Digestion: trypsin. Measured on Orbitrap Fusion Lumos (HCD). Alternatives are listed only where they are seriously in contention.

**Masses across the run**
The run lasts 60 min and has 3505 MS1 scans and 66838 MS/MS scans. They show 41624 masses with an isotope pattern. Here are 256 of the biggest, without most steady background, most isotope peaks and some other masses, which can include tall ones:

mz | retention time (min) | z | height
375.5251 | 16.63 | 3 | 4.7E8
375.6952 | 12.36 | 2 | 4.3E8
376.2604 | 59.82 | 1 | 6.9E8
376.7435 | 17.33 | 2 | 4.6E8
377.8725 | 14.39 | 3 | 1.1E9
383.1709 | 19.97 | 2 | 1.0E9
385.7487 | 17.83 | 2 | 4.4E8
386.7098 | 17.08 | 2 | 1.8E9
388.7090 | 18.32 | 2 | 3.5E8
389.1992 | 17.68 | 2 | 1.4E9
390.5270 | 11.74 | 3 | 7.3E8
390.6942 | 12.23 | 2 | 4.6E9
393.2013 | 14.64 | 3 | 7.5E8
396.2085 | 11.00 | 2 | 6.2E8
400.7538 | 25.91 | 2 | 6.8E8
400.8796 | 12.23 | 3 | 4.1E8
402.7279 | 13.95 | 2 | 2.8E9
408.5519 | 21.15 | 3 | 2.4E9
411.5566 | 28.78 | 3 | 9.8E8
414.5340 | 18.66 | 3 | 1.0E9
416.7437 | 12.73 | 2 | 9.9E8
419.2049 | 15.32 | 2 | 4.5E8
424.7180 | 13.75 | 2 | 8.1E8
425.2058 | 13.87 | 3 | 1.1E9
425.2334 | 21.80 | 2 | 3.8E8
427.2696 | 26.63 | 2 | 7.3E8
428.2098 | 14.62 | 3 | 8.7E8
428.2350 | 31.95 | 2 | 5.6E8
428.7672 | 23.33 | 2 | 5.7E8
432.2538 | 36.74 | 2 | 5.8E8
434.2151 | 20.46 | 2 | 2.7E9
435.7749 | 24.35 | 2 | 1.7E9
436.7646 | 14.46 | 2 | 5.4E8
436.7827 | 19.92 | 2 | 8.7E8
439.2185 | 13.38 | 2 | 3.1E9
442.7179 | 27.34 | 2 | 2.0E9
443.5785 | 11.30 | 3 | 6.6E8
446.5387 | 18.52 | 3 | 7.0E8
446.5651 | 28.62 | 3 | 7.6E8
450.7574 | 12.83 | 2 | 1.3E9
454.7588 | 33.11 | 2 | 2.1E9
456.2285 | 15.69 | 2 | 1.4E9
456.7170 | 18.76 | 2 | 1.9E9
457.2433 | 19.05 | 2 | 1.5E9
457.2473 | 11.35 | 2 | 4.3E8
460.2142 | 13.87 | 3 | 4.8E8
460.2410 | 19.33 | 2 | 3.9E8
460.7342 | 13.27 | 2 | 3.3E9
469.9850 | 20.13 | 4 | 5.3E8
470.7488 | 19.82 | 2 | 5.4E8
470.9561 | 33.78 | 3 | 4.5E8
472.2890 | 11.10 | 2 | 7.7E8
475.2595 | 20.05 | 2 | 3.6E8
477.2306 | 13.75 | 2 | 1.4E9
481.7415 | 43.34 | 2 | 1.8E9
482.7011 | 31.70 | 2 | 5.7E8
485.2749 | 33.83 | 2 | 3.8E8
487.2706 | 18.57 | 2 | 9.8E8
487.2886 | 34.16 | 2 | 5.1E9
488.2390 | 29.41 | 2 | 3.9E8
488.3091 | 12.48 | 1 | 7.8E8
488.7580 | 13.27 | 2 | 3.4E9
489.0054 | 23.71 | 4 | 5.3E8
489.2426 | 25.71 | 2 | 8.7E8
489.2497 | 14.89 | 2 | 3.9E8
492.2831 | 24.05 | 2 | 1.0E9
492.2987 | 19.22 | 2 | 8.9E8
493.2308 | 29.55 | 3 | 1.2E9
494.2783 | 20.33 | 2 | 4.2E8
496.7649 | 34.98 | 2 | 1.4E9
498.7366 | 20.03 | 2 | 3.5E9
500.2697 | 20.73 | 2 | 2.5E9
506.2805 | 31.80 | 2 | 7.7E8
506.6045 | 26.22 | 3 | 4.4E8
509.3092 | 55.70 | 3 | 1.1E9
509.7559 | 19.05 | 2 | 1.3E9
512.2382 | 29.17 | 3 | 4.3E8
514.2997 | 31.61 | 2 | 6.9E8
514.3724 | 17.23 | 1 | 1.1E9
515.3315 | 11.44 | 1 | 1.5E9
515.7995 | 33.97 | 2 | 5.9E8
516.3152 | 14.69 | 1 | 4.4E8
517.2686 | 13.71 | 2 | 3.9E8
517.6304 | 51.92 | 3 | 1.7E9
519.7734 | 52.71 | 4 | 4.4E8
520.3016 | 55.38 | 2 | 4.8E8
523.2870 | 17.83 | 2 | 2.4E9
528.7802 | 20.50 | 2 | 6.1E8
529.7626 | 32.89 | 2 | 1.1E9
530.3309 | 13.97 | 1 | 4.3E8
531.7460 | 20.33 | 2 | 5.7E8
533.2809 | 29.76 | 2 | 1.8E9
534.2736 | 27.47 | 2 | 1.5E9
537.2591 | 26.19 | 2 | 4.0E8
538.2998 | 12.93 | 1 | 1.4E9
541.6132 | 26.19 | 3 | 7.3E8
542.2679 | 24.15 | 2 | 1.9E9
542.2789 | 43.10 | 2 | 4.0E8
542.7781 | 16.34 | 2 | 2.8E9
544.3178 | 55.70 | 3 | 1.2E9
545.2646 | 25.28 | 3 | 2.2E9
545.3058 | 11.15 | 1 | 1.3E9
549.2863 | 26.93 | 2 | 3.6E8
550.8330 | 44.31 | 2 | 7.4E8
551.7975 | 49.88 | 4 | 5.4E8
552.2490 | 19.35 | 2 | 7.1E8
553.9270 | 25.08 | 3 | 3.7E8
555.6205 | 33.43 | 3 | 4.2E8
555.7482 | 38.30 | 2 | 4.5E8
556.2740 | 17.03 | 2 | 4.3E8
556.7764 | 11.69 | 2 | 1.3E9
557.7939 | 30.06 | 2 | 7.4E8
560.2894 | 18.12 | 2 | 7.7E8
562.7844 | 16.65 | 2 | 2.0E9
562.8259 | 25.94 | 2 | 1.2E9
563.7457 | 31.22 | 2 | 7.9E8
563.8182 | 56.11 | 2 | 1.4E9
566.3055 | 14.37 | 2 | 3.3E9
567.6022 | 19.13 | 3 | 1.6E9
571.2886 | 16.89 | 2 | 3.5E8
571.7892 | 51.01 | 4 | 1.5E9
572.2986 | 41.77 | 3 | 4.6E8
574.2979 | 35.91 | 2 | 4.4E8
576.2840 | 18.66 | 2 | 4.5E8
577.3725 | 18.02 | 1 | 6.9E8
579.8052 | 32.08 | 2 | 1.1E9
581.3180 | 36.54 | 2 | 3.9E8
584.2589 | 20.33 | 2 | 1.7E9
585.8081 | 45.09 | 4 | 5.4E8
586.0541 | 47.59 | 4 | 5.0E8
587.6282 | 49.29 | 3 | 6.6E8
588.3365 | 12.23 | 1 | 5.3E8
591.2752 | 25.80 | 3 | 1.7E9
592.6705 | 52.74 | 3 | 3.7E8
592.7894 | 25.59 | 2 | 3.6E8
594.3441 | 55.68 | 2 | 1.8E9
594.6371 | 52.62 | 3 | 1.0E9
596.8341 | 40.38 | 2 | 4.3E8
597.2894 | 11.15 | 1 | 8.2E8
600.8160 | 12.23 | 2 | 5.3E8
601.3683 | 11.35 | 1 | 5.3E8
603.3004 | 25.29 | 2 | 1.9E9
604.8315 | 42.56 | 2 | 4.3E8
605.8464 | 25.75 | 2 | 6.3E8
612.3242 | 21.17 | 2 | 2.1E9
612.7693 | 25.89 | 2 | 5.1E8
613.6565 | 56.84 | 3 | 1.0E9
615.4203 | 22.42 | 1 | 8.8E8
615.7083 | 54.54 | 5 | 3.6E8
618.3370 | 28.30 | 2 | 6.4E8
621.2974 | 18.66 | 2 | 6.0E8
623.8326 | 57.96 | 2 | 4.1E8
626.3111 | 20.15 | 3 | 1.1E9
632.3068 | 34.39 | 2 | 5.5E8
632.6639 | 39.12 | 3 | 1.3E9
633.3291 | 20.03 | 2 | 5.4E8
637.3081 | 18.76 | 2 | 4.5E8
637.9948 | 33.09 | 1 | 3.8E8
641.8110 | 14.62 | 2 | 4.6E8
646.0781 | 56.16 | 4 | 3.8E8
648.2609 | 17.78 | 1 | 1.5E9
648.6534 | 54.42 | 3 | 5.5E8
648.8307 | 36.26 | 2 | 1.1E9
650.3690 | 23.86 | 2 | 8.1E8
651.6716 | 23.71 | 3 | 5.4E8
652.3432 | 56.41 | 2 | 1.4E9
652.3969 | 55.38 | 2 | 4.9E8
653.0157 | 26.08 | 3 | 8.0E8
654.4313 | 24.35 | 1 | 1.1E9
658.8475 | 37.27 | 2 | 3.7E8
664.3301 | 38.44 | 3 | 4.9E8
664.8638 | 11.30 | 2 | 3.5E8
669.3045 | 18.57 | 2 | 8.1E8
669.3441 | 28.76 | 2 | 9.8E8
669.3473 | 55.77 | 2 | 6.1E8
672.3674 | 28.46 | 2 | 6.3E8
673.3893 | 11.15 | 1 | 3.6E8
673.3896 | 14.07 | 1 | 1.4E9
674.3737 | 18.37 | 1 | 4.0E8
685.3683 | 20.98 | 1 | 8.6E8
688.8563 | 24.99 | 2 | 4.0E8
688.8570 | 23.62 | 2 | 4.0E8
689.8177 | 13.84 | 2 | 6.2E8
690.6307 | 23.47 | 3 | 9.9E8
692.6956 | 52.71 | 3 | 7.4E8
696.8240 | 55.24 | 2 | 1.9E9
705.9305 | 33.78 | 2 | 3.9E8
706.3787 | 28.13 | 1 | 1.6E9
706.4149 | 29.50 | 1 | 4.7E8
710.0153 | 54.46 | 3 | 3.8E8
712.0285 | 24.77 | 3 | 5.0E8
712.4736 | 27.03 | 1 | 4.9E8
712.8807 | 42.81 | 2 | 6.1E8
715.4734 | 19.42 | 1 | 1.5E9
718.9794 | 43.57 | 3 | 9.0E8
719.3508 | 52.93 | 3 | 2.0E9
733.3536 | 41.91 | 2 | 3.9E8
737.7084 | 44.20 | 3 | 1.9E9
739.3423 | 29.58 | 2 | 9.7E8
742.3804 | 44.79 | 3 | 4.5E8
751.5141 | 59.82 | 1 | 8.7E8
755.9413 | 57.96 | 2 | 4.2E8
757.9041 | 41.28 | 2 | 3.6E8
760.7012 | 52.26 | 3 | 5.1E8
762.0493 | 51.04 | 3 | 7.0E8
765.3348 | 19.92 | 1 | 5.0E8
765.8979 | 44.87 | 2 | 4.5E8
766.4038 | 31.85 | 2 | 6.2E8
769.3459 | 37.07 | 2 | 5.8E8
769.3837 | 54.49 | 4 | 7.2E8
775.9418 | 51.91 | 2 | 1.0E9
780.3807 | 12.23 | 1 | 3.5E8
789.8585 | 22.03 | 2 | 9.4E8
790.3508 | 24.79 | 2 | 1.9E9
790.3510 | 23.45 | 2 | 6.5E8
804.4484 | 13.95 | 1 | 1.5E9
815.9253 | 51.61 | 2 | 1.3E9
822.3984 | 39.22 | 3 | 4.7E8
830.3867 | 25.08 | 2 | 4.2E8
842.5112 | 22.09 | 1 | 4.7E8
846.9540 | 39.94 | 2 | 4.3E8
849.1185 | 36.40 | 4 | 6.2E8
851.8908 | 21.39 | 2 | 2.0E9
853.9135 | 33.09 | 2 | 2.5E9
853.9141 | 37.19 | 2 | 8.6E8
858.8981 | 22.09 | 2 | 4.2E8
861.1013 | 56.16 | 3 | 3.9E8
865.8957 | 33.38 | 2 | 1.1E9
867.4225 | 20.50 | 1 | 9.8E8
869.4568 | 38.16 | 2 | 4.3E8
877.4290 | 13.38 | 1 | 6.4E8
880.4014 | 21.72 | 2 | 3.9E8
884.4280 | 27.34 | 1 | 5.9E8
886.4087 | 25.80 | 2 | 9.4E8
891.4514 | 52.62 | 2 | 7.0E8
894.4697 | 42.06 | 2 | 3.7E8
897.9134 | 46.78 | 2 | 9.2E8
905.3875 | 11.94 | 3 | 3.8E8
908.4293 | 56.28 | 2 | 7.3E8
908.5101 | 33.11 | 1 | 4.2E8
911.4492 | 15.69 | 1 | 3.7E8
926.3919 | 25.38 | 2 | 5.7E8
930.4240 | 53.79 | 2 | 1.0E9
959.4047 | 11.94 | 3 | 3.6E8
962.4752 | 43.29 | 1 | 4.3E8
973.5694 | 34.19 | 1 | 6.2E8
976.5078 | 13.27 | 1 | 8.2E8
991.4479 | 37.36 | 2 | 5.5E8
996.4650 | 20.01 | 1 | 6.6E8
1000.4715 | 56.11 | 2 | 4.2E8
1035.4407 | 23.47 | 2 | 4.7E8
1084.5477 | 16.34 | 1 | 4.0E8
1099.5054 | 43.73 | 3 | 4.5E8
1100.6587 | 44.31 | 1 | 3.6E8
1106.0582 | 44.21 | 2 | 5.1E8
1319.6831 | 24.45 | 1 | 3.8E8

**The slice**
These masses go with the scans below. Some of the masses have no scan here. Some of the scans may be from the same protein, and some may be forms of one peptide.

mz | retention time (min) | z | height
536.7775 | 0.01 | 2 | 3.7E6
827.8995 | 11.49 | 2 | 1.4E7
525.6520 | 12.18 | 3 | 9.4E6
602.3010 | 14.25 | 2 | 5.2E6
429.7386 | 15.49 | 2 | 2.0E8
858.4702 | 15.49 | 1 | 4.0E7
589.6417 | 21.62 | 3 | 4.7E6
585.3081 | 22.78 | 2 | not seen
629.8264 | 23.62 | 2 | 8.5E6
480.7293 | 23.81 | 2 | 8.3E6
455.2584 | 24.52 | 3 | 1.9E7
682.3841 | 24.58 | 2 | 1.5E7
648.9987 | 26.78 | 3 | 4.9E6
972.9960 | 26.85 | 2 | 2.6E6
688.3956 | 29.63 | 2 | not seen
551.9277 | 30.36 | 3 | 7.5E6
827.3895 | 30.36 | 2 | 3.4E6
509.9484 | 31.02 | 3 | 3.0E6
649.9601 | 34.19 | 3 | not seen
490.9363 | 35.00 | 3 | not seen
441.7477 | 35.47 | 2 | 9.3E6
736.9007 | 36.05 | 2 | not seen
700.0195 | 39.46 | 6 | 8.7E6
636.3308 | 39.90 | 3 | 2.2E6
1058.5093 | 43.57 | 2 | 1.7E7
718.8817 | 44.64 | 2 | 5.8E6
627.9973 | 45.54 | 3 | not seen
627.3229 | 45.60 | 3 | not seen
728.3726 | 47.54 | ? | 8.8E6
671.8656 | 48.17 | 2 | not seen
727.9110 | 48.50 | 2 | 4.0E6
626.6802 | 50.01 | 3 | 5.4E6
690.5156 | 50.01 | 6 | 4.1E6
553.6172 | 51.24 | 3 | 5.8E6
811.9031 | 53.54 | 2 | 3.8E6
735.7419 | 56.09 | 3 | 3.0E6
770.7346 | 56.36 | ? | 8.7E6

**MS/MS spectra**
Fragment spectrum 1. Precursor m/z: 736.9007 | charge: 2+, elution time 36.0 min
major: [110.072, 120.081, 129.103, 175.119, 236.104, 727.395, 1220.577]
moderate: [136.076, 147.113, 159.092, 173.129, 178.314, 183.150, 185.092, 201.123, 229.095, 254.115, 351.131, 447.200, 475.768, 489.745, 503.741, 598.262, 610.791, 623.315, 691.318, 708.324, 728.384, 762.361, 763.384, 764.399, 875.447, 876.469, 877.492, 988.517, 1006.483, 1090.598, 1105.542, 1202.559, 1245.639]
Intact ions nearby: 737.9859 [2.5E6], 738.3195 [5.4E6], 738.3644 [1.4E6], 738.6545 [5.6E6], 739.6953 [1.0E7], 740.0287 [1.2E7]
Annotation: 175.119 y1; 875.447 y8; 762.361 y7; 1245.639 y11; 988.517 y9; 728.384 prec-17(2+); 623.315 y11(2+); 691.318 y6
ID: KVEQILALAGC[Carbamidomethyl]DR, probability 0.99

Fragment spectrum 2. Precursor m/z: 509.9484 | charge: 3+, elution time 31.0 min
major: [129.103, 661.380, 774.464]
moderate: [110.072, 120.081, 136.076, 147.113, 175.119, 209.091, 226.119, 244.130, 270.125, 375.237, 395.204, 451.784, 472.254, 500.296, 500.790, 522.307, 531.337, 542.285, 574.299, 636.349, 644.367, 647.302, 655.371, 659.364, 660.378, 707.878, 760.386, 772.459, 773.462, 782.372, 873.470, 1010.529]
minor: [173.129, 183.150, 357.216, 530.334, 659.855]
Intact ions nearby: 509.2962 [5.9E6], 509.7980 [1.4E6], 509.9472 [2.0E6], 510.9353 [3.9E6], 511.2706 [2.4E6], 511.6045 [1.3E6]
Annotation: 707.878 y12(2+); 760.386 y6; 175.119 y1; 472.254 y12(3+); 110.072 imm. H; 500.296 b5-18; 647.302 y5; 1010.529 y8; 873.470 y7; 542.285 internal-PGIHH; 574.299 y9(2+); 655.371 b6; 183.150 a2
ID: IPGIHHILEVEDR, probability 0.99

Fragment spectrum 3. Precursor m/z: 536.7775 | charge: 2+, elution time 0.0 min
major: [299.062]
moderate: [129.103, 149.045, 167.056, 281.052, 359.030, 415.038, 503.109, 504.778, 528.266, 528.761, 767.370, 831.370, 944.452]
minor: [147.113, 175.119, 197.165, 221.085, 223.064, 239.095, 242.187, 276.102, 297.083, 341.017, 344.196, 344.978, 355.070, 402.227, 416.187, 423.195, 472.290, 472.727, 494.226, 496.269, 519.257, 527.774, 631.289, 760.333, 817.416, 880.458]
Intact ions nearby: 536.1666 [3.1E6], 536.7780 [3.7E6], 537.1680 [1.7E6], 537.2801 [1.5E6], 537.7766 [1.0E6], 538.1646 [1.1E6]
Annotation: 129.103 y1-18; 504.778 prec-64(2+); 528.266 prec-17(2+); 831.370 y7; 944.452 y8; 767.370 y7-64; 880.458 y8-64; 631.289 y5; 147.113 y1; 472.727 y8(2+); 527.774 prec-18(2+); 494.226 y4; 760.333 y6; 416.187 y7(2+); 242.187 b2; 423.195 y3
ID: KLAEHAM[Oxidation]EK, probability 0.99

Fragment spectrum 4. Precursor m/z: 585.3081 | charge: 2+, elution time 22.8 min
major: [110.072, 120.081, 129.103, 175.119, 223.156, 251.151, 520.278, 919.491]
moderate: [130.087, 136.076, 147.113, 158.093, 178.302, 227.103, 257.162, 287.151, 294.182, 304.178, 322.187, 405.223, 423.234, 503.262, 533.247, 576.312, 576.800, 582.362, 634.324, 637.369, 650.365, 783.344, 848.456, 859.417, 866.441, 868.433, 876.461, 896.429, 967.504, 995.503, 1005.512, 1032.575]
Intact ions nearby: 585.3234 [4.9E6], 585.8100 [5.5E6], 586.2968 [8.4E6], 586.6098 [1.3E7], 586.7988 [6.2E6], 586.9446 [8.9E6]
Annotation: 175.119 y1; 120.081 imm. F; 637.369 y5; 866.441 y7; 896.429 b7; 533.247 b4; 304.178 b2; 576.800 prec-17(2+); 287.151 b2-17; 995.503 b8; 136.076 imm. Y; 967.504 a8; 783.344 b6; 868.433 a7; 1005.512 y8-17; 257.162 y2-17; 503.262 y8-17(2+); 158.093 y1-17
ID: FRNDYSLVR, probability 0.99

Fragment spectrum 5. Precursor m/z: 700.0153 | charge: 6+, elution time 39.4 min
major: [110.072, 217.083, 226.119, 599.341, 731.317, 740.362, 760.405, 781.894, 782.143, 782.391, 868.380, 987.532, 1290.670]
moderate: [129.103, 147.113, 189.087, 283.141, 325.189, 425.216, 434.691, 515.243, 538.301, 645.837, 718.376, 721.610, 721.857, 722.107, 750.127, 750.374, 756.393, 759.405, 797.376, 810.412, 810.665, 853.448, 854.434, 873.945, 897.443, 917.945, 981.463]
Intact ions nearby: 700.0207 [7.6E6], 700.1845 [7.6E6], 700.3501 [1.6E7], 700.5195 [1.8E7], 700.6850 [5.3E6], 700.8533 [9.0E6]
Annotation: none
ID: no reliable match

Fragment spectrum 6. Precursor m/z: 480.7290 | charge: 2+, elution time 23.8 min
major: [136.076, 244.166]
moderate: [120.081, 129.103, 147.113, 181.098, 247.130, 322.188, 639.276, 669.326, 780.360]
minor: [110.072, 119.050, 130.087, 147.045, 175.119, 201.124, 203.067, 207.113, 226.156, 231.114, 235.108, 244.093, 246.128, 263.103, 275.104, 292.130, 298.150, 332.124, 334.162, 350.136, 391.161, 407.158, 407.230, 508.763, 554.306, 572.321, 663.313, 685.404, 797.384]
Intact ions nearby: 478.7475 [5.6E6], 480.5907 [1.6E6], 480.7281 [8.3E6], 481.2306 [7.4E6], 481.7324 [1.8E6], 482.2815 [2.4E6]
Annotation: 136.076 imm. Y; 244.166 y2; 120.081 imm. F; 129.103 y1-18; 669.326 y5; 780.360 y6-17; 147.113 y1; 797.384 y6; 235.108 internal-DF-28; 226.156 y2-18; 407.230 y3; 130.087 y1-17; 391.161 internal-QDF; 292.130 b2; 407.158 b3; 244.093 internal-QD; 263.103 internal-DF; 275.104 b2-17
ID: YQDFYPK, probability 0.99

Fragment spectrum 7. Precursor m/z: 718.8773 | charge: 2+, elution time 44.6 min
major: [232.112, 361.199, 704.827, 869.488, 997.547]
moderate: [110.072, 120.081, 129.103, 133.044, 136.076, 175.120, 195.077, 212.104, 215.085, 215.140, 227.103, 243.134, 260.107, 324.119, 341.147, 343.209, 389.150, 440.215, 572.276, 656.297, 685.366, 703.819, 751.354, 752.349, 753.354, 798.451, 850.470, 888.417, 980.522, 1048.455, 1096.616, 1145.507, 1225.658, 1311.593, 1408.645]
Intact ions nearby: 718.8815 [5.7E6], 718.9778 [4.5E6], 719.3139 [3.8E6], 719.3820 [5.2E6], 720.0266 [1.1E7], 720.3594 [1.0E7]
Annotation: 997.547 y9; 869.488 y8; 1096.616 y10; 212.104 b2; 341.147 b3; 685.366 y6; 798.451 y7; 343.209 y3; 324.119 b3-17; 175.120 y1; 572.276 y5; 440.215 b4; 195.077 b2-17; 227.103 internal-PE; 980.522 y9-17; 1225.658 y11
ID: NPEVQALLNDAPR, probability 0.99
Looks chimeric with: C[Carbamidomethyl]VETC[Carbamidomethyl]PPPYYHFQDWR, 3+, precursor 718.98. Ions: 260.107 b2; 361.199 y2; 389.150 b3; 751.354 y5; 888.417 y6; 1311.593 y9; 1408.645 y10

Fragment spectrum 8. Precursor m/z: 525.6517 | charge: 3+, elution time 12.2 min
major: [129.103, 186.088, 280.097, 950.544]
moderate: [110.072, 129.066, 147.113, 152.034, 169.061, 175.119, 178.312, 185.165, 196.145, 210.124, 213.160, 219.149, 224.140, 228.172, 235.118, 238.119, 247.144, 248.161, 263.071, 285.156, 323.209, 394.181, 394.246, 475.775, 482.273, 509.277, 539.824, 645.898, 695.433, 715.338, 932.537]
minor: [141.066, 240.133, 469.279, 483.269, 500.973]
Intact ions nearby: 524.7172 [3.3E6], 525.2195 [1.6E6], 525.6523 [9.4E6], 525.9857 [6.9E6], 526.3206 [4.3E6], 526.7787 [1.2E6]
Annotation: 129.103 y1-18; 186.088 b2; 169.061 b2-17; 482.273 y4; 695.433 y13(2+); 285.156 b3; 110.072 imm. H; 645.898 y12(2+); 147.113 y1; 248.161 y2; 469.279 b5
ID: GQVLAKPGSIK[Methyl]PHTK, probability 0.20 or GQVLAK[Methyl]PGSIKPHTK, probability 0.15
The doubt is over which residue is modified.

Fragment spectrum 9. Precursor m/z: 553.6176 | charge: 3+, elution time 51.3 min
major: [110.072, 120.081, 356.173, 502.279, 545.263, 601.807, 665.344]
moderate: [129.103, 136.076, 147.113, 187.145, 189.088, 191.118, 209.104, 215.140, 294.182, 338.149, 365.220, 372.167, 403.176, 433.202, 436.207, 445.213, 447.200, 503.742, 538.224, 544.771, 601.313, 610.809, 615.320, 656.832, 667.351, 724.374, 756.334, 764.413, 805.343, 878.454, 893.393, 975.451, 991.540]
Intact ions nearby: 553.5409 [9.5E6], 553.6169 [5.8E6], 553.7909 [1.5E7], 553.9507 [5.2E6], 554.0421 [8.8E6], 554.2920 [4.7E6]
Annotation: 110.072 imm. H; 665.344 y11(2+); 120.081 imm. F; 656.832 y11-17(2+); 544.771 y9(2+); 601.313 y10(2+); 805.343 y6; 975.451 y8; 189.088 a2; 403.176 y6(2+)
ID: DTLQILGIHC[Carbamidomethyl]FGER, probability 0.90
Looks chimeric with: FAHIDGDHLTLLNVYHAFK, 4+, precursor 553.54. Ions: 147.113 y1; 294.182 y2; 356.173 b3; 365.220 y3; 502.279 y4; 756.334 b7; 764.413 y6; 878.454 y7; 893.393 b8; 991.540 y8

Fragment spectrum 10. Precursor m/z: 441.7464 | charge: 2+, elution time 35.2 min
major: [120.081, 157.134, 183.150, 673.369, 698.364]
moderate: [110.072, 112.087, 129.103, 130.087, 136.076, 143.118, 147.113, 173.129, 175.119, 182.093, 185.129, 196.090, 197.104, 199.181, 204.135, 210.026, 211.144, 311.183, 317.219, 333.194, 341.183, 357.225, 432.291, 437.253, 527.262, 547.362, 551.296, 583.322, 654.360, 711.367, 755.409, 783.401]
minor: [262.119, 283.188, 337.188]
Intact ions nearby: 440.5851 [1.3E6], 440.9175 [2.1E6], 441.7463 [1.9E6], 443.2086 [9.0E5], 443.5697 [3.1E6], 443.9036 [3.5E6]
Annotation: 698.364 y5; 157.134 a2; 120.081 imm. F; 551.296 y4; 175.119 y1; 136.076 imm. Y; 185.129 b2; 112.087 imm. R-17; 437.253 y3
ID: ALFNYVR, probability 0.95

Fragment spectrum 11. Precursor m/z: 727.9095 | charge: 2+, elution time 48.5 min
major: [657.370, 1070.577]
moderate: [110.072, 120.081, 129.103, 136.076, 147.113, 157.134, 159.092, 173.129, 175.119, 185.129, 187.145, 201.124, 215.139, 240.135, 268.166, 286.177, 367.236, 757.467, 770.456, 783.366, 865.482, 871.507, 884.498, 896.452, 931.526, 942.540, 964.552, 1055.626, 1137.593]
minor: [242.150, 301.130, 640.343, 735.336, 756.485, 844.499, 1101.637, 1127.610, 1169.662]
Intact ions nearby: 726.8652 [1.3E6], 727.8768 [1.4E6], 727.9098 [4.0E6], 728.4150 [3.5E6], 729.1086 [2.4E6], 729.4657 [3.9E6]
Annotation: 657.370 y6; 1070.577 y9; 884.498 y8; 268.166 b3-18; 286.177 b3; 185.129 b2; 770.456 y7; 175.119 y1; 157.134 a2; 159.092 imm. W; 367.236 b4-18; 173.129 internal-TV-28; 201.124 internal-TV; 301.130 internal-WN; 640.343 y6-17
ID: LATVWNIPVATNR, probability 0.99

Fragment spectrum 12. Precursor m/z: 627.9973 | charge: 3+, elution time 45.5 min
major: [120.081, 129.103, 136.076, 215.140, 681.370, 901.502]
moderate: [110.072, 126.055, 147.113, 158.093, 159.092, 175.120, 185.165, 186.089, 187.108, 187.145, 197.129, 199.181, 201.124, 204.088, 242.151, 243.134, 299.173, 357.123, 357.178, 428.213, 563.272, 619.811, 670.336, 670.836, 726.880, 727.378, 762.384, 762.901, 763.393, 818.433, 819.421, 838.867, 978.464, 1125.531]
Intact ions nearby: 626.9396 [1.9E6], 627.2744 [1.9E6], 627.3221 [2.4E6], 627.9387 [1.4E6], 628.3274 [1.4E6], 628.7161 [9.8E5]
Annotation: 120.081 imm. F; 681.370 y6; 215.140 a2; 670.836 y11(2+) iso1; 670.336 y11(2+); 110.072 imm. H; 727.378 y12(2+) iso1; 243.134 b2; 819.421 y14(2+); 175.120 y1; 818.433 y7; 619.811 y10(2+); 978.464 y8; 563.272 y9(2+); 1125.531 y9; 726.880 y12(2+); 357.178 b3; 299.173 internal-NAL; 186.089 internal-NA; 158.093 y1-17; 428.213 b4
ID: LENALTLFC[Carbamidomethyl]HPQSPPR at M+2, probability 0.90

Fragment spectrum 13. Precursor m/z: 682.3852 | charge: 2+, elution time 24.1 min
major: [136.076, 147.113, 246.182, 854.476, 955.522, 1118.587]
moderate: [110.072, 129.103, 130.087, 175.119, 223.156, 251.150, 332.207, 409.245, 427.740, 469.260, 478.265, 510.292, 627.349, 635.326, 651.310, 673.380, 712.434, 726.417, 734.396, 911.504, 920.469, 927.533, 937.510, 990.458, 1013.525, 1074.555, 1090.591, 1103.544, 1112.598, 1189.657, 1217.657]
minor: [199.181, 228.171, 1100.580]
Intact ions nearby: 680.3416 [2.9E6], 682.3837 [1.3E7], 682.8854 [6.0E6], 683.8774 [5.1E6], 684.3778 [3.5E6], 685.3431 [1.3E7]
Annotation: 136.076 imm. Y; 1118.587 b9; 955.522 b8; 147.113 y1; 246.182 y2; 854.476 b7; 130.087 y1-17; 1090.591 a9; 129.103 y1-18; 937.510 b8-18; 1217.657 b10; 627.349 b5; 469.260 b8-18(2+); 1189.657 a10; 726.417 b6; 478.265 b8(2+); 927.533 a8; 409.245 y3; 427.740 b7(2+); 510.292 y4; 673.380 prec-18(2+); 199.181 a2; 1100.580 b9-18; 228.171 y2-18
ID: ILREDVQTYVK, probability 0.99

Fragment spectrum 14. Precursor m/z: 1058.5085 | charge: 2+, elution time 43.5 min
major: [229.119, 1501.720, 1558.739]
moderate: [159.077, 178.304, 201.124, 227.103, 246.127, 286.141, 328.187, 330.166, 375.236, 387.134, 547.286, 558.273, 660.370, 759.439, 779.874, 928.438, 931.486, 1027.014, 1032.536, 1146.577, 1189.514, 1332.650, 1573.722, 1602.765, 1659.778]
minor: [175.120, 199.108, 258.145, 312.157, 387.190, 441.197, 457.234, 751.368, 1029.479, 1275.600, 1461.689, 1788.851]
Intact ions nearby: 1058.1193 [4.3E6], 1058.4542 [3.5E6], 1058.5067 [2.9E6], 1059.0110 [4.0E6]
Annotation: 1558.739 y14; 229.119 b2; 547.286 y5; 375.236 y3; 759.439 y7; 1146.577 y11; 286.141 internal-IGD; 931.486 y9; 779.874 y14(2+); 660.370 y6; 201.124 a2; 328.187 b3; 1032.536 y10; 1659.778 y15; 227.103 internal-PE; 330.166 internal-VET; 159.077 internal-TG; 1332.650 y12; 175.120 y1; 312.157 internal-VET-18; 457.234 b4; 1461.689 y13; 199.108 internal-TP
ID: VEVETPEE[Carbamidomethyl]NTGDVIGDLSR, probability 0.70

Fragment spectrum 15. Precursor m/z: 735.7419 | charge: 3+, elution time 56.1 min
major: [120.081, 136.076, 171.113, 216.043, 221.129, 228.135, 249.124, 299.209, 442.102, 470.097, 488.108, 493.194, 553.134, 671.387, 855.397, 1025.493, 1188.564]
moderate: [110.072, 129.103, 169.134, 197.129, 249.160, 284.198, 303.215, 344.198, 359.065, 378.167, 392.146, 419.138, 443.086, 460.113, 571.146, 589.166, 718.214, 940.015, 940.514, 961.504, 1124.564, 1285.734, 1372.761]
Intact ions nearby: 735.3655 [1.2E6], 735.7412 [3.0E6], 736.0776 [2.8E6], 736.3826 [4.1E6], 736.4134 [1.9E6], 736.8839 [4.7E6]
Annotation: 671.387 y6; 171.113 b2; 228.135 b3; 120.081 imm. F; 136.076 imm. Y; 1285.734 y11; 940.514 y16(2+) iso1; 940.015 y16(2+); 303.215 y2; 1372.761 y12; 344.198 internal-PVF
ID: IGGVPVFYSPYLQLPVGDKR, probability 0.90

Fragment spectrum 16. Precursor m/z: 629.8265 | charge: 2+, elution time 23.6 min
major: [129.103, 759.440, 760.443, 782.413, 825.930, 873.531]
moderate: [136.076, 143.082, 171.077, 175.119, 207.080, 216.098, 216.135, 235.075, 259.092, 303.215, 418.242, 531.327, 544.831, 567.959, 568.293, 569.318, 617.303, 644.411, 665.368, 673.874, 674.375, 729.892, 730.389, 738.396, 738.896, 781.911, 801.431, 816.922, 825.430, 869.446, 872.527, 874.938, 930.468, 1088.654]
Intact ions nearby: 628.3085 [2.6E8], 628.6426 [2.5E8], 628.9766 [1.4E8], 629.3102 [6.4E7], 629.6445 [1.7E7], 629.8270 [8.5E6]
Annotation: 617.303 y6; 930.468 y9; 730.389 y7; 801.431 y8; 175.119 y1; 216.098 b2
ID: NTIEALGGEAQR, probability 0.90
Looks chimeric with: M[Oxidation]SSSEEESKIDLLDRK, 3+, precursor 628.31. Ions: 235.075 b2; 303.215 y2; 418.242 y3; 531.327 y4; 644.411 y5; 759.440 y6; 872.527 y7

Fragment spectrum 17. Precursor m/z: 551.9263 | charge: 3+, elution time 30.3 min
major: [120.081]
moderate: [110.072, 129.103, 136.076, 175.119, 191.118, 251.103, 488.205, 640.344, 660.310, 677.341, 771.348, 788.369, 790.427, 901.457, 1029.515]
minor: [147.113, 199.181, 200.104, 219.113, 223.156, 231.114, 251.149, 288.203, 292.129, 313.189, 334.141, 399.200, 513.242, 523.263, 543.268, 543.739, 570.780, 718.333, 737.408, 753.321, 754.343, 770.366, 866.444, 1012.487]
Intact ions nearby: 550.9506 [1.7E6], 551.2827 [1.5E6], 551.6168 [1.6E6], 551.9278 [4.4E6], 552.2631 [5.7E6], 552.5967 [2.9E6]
Annotation: 120.081 imm. F; 136.076 imm. Y; 191.118 a2; 110.072 imm. H; 129.103 y1-18; 788.369 y6; 660.310 y5; 771.348 y6-17; 901.457 y7; 1029.515 y8; 147.113 y1; 754.343 b12(2+); 513.242 y4; 334.141 b3; 219.113 b2; 770.366 y6-18; 292.129 internal-YQ; 399.200 y3; 570.780 y9-17(2+); 1012.487 y8-17; 200.104 y3(2+); 718.333 y11(2+); 753.321 b6
ID: FADYQQIQFNHDK, probability 0.99

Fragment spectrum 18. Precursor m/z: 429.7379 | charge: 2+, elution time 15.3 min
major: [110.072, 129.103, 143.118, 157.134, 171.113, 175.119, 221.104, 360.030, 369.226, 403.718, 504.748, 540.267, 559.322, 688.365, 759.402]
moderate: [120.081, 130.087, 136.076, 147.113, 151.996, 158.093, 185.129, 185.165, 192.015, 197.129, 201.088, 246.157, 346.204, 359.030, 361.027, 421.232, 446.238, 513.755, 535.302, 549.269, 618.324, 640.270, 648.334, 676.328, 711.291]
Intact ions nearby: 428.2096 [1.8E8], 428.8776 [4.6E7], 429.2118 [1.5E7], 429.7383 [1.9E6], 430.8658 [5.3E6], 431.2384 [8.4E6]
Annotation: 175.119 y1; 759.402 y7; 688.365 y6; 143.118 a2; 559.322 y5; 171.113 b2; 446.238 y4; 158.093 y1-17
ID: VAELAE[Methyl]GR, probability 0.85

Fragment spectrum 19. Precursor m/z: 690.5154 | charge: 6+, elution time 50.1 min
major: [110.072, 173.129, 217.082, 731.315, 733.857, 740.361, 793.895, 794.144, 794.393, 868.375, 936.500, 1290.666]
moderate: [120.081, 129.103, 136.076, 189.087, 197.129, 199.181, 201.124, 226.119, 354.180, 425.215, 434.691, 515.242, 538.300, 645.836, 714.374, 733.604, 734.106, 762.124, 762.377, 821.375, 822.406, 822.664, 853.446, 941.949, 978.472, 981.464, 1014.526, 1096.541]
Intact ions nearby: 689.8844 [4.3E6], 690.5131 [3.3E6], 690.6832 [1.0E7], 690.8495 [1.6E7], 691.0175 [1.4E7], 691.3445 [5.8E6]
Annotation: 217.082 b2; 110.072 imm. H; 740.361 b8; 868.375 y7; 1290.666 y11; 731.315 y6; 226.119 internal-PQ; 645.836 y11(2+); 538.300 internal-PQGAAI; 853.446 b9; 425.215 internal-PQGAA; 515.242 y4; 129.103 y1-18; 981.464 y8; 201.124 y2-17; 136.076 imm. Y; 189.087 a2; 434.691 y7(2+); 354.180 internal-PQGA; 197.129 internal-VP
ID: TDVPQGAAILGAISGAHHVHQMAEHYGVPVILHTDHC[Carbamidomethyl]AK, probability 0.60

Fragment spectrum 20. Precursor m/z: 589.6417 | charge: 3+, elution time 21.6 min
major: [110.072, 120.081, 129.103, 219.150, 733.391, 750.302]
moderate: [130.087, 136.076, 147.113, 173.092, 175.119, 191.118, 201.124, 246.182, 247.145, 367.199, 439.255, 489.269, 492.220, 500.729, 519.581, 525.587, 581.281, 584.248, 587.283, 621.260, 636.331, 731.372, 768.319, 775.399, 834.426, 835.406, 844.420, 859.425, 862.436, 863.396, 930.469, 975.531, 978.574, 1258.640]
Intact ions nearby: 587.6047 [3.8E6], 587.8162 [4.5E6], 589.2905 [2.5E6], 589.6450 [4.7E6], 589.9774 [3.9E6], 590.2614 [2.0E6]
Annotation: 733.391 y6; 110.072 imm. H; 120.081 imm. F; 129.103 y1-18; 147.113 y1; 367.199 y6(2+); 636.331 y5; 246.182 y2; 1258.640 y11; 489.269 y4; 130.087 y1-17; 844.420 y7-18; 975.531 y8; 834.426 y15(2+); 862.436 y7; 587.283 internal-PFDQV
ID: VSGHKPEGIEPFDQVK, probability 0.99

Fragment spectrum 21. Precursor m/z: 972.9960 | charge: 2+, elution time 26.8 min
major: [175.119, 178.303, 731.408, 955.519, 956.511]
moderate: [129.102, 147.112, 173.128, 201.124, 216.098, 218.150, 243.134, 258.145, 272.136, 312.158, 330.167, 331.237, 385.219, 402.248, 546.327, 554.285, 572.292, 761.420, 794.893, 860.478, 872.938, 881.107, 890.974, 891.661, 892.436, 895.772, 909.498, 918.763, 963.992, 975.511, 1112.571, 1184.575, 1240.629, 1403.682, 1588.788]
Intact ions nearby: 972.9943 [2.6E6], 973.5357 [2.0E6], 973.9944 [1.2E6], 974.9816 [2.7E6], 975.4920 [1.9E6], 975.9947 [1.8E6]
Annotation: 1112.571 y10; 258.145 b3; 173.128 a2; 761.420 y7; 218.150 y2; 975.511 y9; 129.102 y1-18; 1403.682 y12; 1588.788 y14; 872.938 y16(2+); 201.124 b2; 147.112 y1; 331.237 y3; 546.327 y5; 1184.575 b11; 794.893 y14(2+); 963.992 prec-18(2+); 860.478 y8; 1240.629 y11
ID: SIGVGQYQHDVSQSQLAK, probability 0.99

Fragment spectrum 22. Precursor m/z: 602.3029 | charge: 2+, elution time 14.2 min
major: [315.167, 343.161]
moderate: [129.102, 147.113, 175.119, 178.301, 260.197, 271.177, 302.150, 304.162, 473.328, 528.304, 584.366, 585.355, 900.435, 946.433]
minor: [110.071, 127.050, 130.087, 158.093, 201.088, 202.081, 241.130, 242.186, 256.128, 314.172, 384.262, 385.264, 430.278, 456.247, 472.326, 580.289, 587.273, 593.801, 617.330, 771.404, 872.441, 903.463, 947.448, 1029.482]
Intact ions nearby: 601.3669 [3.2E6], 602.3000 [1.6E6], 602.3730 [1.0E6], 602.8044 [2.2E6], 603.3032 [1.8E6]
Annotation: 175.119 y1; 304.162 y2; 946.433 y8; 900.435 b8; 314.172 internal-ELA; 241.130 b2-17; 158.093 y1-17; 771.404 b7; 1029.482 b9; 587.273 b5; 617.330 y5; 872.441 a8
ID: TRAEELAEER, probability 0.99

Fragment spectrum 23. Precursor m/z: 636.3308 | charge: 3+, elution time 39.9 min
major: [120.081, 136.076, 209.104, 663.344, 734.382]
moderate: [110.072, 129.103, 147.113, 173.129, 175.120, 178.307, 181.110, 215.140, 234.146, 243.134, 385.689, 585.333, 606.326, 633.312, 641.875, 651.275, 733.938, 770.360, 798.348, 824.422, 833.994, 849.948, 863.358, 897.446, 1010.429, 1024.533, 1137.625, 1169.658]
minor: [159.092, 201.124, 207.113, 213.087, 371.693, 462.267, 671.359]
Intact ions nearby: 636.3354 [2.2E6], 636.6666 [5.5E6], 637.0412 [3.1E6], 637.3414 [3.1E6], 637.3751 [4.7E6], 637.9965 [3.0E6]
Annotation: 120.081 imm. F; 209.104 b2; 110.072 imm. H; 1024.533 y9; 849.948 y15(2+); 385.689 b7(2+); 633.312 b6; 181.110 a2; 129.103 y1-18; 234.146 y2; 147.113 y1; 1137.625 y10; 824.422 y7
ID: HAPQAQHISLTNFLDSK, probability 0.90

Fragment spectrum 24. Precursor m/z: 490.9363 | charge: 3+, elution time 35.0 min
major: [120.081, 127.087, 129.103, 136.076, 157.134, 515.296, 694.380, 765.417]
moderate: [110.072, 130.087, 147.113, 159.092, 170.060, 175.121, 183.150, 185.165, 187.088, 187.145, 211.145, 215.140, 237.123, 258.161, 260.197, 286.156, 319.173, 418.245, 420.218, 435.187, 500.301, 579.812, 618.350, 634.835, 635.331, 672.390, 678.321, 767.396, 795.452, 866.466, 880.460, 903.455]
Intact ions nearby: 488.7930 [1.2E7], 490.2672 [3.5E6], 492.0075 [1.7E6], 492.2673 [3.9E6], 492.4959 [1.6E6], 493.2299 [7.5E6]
Annotation: 157.134 a2; 175.121 y1; 635.331 y11-17(2+); 903.455 y7; 634.835 y11-18(2+); 579.812 y10(2+); 418.245 y3
ID: AIQAALDELQKN[Deamidated]R, probability 0.45

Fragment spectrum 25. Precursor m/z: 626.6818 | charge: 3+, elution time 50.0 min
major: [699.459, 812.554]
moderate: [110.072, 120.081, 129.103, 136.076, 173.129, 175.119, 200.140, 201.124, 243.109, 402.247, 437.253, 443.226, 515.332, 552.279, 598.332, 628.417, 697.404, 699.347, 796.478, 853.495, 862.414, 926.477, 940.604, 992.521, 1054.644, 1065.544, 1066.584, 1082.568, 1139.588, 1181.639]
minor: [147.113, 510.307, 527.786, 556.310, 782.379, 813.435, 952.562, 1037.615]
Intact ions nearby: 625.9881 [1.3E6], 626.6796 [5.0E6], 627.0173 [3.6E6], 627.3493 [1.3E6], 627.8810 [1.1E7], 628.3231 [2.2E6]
Annotation: 699.347 y5; 120.081 imm. F; 926.477 y7; 598.332 b6; 1082.568 y9; 552.279 y4; 853.495 b9; 243.109 internal-GAN; 697.404 b7; 437.253 y3; 175.119 y1; 136.076 imm. Y; 796.478 b8; 1181.639 y10; 1065.544 y9-17; 952.562 b10
ID: KVGANQVVGVNLFDVYR, probability 0.99

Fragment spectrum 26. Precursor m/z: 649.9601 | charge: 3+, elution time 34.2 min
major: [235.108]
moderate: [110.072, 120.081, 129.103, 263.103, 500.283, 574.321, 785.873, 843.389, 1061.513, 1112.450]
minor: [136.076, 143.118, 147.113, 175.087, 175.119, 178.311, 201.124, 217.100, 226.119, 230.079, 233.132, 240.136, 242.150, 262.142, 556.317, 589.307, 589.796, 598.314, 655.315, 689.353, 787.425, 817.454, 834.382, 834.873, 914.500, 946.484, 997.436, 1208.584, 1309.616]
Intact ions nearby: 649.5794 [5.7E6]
Annotation: 235.108 a2; 574.321 y5; 120.081 imm. F; 843.389 y15(2+); 129.103 y1-18; 785.873 y14(2+); 263.103 b2; 1061.513 y9; 147.113 y1; 1208.584 y10; 655.315 y11(2+); 834.382 y15-18(2+); 262.142 y2; 946.484 y8; 689.353 y6; 834.873 b15-18(2+); 230.079 internal-DGG; 556.317 y5-18; 1309.616 y11
ID: DFDGGFTFDEKDPSKDK, probability 0.99

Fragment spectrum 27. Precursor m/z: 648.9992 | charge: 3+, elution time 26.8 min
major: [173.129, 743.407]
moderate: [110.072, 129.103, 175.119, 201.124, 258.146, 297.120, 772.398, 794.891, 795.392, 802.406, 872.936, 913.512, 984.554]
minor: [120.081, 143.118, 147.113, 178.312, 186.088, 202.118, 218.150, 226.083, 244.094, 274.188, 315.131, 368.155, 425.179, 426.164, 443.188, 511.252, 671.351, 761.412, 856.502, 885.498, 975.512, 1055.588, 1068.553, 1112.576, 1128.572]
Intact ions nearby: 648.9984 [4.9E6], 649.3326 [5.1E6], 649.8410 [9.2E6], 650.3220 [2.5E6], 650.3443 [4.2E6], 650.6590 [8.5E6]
Same neutral mass as scan 21, in a different charge state and at about the same time. Shared peaks include that scan's b3, y1, y2, y7, y9, y10, y14(2+) and y16(2+).
Annotation: 743.407 y7-18; 173.129 a2; 872.936 y16(2+); 129.103 y1-18; 795.392 y14(2+) iso1; 794.891 y14(2+); 201.124 b2; 258.146 b3; 110.072 imm. H; 1112.576 y10; 147.113 y1; 218.150 y2; 975.512 y9; 761.412 y7; 186.088 internal-GQ
ID: SIGVGQYQHDVSQSQLAK, probability 0.90

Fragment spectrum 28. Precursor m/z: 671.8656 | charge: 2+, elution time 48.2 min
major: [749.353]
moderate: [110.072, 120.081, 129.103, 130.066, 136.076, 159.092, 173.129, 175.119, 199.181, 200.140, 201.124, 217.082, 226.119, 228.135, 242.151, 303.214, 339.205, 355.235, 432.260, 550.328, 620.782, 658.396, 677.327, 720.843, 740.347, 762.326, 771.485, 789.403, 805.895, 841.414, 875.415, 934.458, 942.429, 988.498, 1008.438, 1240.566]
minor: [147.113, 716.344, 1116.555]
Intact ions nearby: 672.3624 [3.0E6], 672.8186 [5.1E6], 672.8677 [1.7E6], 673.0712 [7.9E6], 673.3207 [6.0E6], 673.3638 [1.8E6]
Annotation: 175.119 y1; 875.415 y7; 762.326 y6; 988.498 y8; 355.235 b3; 199.181 a2; 1116.555 y9
ID: ILQLIEEAEER, probability 0.90

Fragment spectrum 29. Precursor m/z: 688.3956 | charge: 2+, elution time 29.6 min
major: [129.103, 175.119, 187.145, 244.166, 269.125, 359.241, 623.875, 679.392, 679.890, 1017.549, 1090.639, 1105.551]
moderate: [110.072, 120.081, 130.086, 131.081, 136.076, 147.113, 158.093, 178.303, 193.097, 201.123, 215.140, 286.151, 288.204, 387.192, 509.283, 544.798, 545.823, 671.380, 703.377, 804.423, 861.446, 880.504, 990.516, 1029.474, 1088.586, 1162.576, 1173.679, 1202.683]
Annotation: 1090.639 y10; 359.241 y3; 679.890 prec-18(2+) iso1; 175.119 y1; 269.125 b2-17; 679.392 prec-18(2+); 1017.549 b9; 623.875 y11(2+); 286.151 b2; 110.072 imm. H; 545.823 y10(2+); 880.504 y8; 158.093 y1-17; 544.798 b10(2+); 1088.586 b10; 288.204 y2; 509.283 b9(2+)
ID: ERPIGHLVDALR, probability 0.99

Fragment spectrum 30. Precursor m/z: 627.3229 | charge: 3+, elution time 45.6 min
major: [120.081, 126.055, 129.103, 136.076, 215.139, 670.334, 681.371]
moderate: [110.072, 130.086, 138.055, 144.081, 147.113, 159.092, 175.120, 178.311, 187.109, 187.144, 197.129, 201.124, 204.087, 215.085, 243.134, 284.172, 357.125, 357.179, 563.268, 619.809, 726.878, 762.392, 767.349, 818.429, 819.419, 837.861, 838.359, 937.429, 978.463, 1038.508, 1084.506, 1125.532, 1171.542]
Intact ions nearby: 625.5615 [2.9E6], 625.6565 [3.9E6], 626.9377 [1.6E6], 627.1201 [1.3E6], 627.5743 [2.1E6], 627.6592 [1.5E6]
Annotation: 120.081 imm. F; 681.371 y6; 215.139 a2; 670.334 y11(2+); 110.072 imm. H; 819.419 y14(2+); 243.134 b2; 726.878 y12(2+); 175.120 y1; 1125.532 y9; 563.268 y9(2+); 818.429 y7; 619.809 y10(2+); 762.392 y13(2+); 978.463 y8; 357.179 b3
ID: LENALTLFC[Carbamidomethyl]HPQSPPR, probability 0.99

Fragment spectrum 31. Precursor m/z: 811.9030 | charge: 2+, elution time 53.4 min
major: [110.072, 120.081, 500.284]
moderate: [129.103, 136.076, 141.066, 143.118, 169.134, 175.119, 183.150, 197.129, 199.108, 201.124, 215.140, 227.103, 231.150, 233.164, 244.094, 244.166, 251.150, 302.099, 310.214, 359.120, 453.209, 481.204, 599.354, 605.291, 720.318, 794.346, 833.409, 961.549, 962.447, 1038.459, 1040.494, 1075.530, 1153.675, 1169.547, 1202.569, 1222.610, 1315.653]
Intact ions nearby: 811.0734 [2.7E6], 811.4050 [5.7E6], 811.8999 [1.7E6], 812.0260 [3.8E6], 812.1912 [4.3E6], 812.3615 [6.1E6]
Annotation: 120.081 imm. F; 175.119 y1; 962.447 y8; 1075.530 y9; 833.409 y7; 244.166 a3; 1222.610 y10; 605.291 y5; 143.118 a2; 720.318 y6
ID: GITEFIELDTEEAR, probability 0.99

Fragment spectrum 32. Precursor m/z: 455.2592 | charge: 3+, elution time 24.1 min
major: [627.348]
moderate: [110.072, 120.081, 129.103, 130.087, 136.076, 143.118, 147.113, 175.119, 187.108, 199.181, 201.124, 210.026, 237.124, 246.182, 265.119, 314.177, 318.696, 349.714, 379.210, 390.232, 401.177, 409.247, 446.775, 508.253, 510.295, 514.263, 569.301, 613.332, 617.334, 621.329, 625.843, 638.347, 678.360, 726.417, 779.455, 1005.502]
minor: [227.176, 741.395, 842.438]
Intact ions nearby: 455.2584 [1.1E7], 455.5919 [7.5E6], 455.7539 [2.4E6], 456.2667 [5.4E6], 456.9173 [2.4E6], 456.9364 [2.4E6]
The same neutral mass as scan 13, at another charge and at about the same time. The peaks in common include scan 13's b5, b6, y1, y2, y3 and y4.
Annotation: 627.348 b5; 147.113 y1; 136.076 imm. Y; 625.843 y10(2+); 510.295 y4; 129.103 y1-18; 246.182 y2; 514.263 internal-LRED; 130.087 y1-17; 621.329 y5-17; 617.334 y10-17(2+); 726.417 b6; 199.181 a2; 638.347 y5; 265.119 internal-TY; 569.301 y9(2+); 409.247 y3; 237.124 internal-TY-28; 314.177 b5(2+); 401.177 internal-RED; 227.176 b2
ID: ILREDVQTYVK, probability 0.99

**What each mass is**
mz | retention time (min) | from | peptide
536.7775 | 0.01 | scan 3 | KLAEHAM[Oxidation]EK
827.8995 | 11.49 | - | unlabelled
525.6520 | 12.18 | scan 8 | GQVLAKPGSIK[Methyl]PHTK (only a guess)
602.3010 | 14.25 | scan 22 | TRAEELAEER
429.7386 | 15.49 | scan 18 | VAELAE[Methyl]GR
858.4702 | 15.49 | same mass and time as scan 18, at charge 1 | VAELAE[Methyl]GR
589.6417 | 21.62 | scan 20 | VSGHKPEGIEPFDQVK
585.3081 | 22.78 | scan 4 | FRNDYSLVR
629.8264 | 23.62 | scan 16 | NTIEALGGEAQR
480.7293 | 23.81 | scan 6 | YQDFYPK
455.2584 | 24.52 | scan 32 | ILREDVQTYVK
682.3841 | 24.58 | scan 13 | ILREDVQTYVK
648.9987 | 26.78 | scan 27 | SIGVGQYQHDVSQSQLAK
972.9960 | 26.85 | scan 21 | SIGVGQYQHDVSQSQLAK
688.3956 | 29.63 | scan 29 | ERPIGHLVDALR
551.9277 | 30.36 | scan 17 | FADYQQIQFNHDK
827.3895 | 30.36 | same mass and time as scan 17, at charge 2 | FADYQQIQFNHDK
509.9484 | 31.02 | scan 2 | IPGIHHILEVEDR
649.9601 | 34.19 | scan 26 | DFDGGFTFDEKDPSKDK
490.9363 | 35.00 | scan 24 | AIQAALDELQKN[Deamidated]R (only a guess)
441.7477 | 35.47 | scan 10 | ALFNYVR
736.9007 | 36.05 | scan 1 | KVEQILALAGC[Carbamidomethyl]DR
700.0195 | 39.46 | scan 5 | unlabelled
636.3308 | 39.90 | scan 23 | HAPQAQHISLTNFLDSK
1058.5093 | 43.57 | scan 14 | VEVETPEE[Carbamidomethyl]NTGDVIGDLSR (uncertain)
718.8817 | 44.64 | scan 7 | NPEVQALLNDAPR
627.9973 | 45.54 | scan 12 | LENALTLFC[Carbamidomethyl]HPQSPPR at M+2
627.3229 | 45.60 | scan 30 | LENALTLFC[Carbamidomethyl]HPQSPPR
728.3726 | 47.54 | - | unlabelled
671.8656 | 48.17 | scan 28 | ILQLIEEAEER
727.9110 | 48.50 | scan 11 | LATVWNIPVATNR
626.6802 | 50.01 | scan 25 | KVGANQVVGVNLFDVYR
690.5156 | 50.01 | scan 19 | TDVPQGAAILGAISGAHHVHQMAEHYGVPVILHTDHC[Carbamidomethyl]AK (uncertain)
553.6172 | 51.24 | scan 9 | DTLQILGIHC[Carbamidomethyl]FGER
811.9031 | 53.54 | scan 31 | GITEFIELDTEEAR
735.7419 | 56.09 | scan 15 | IGGVPVFYSPYLQLPVGDKR
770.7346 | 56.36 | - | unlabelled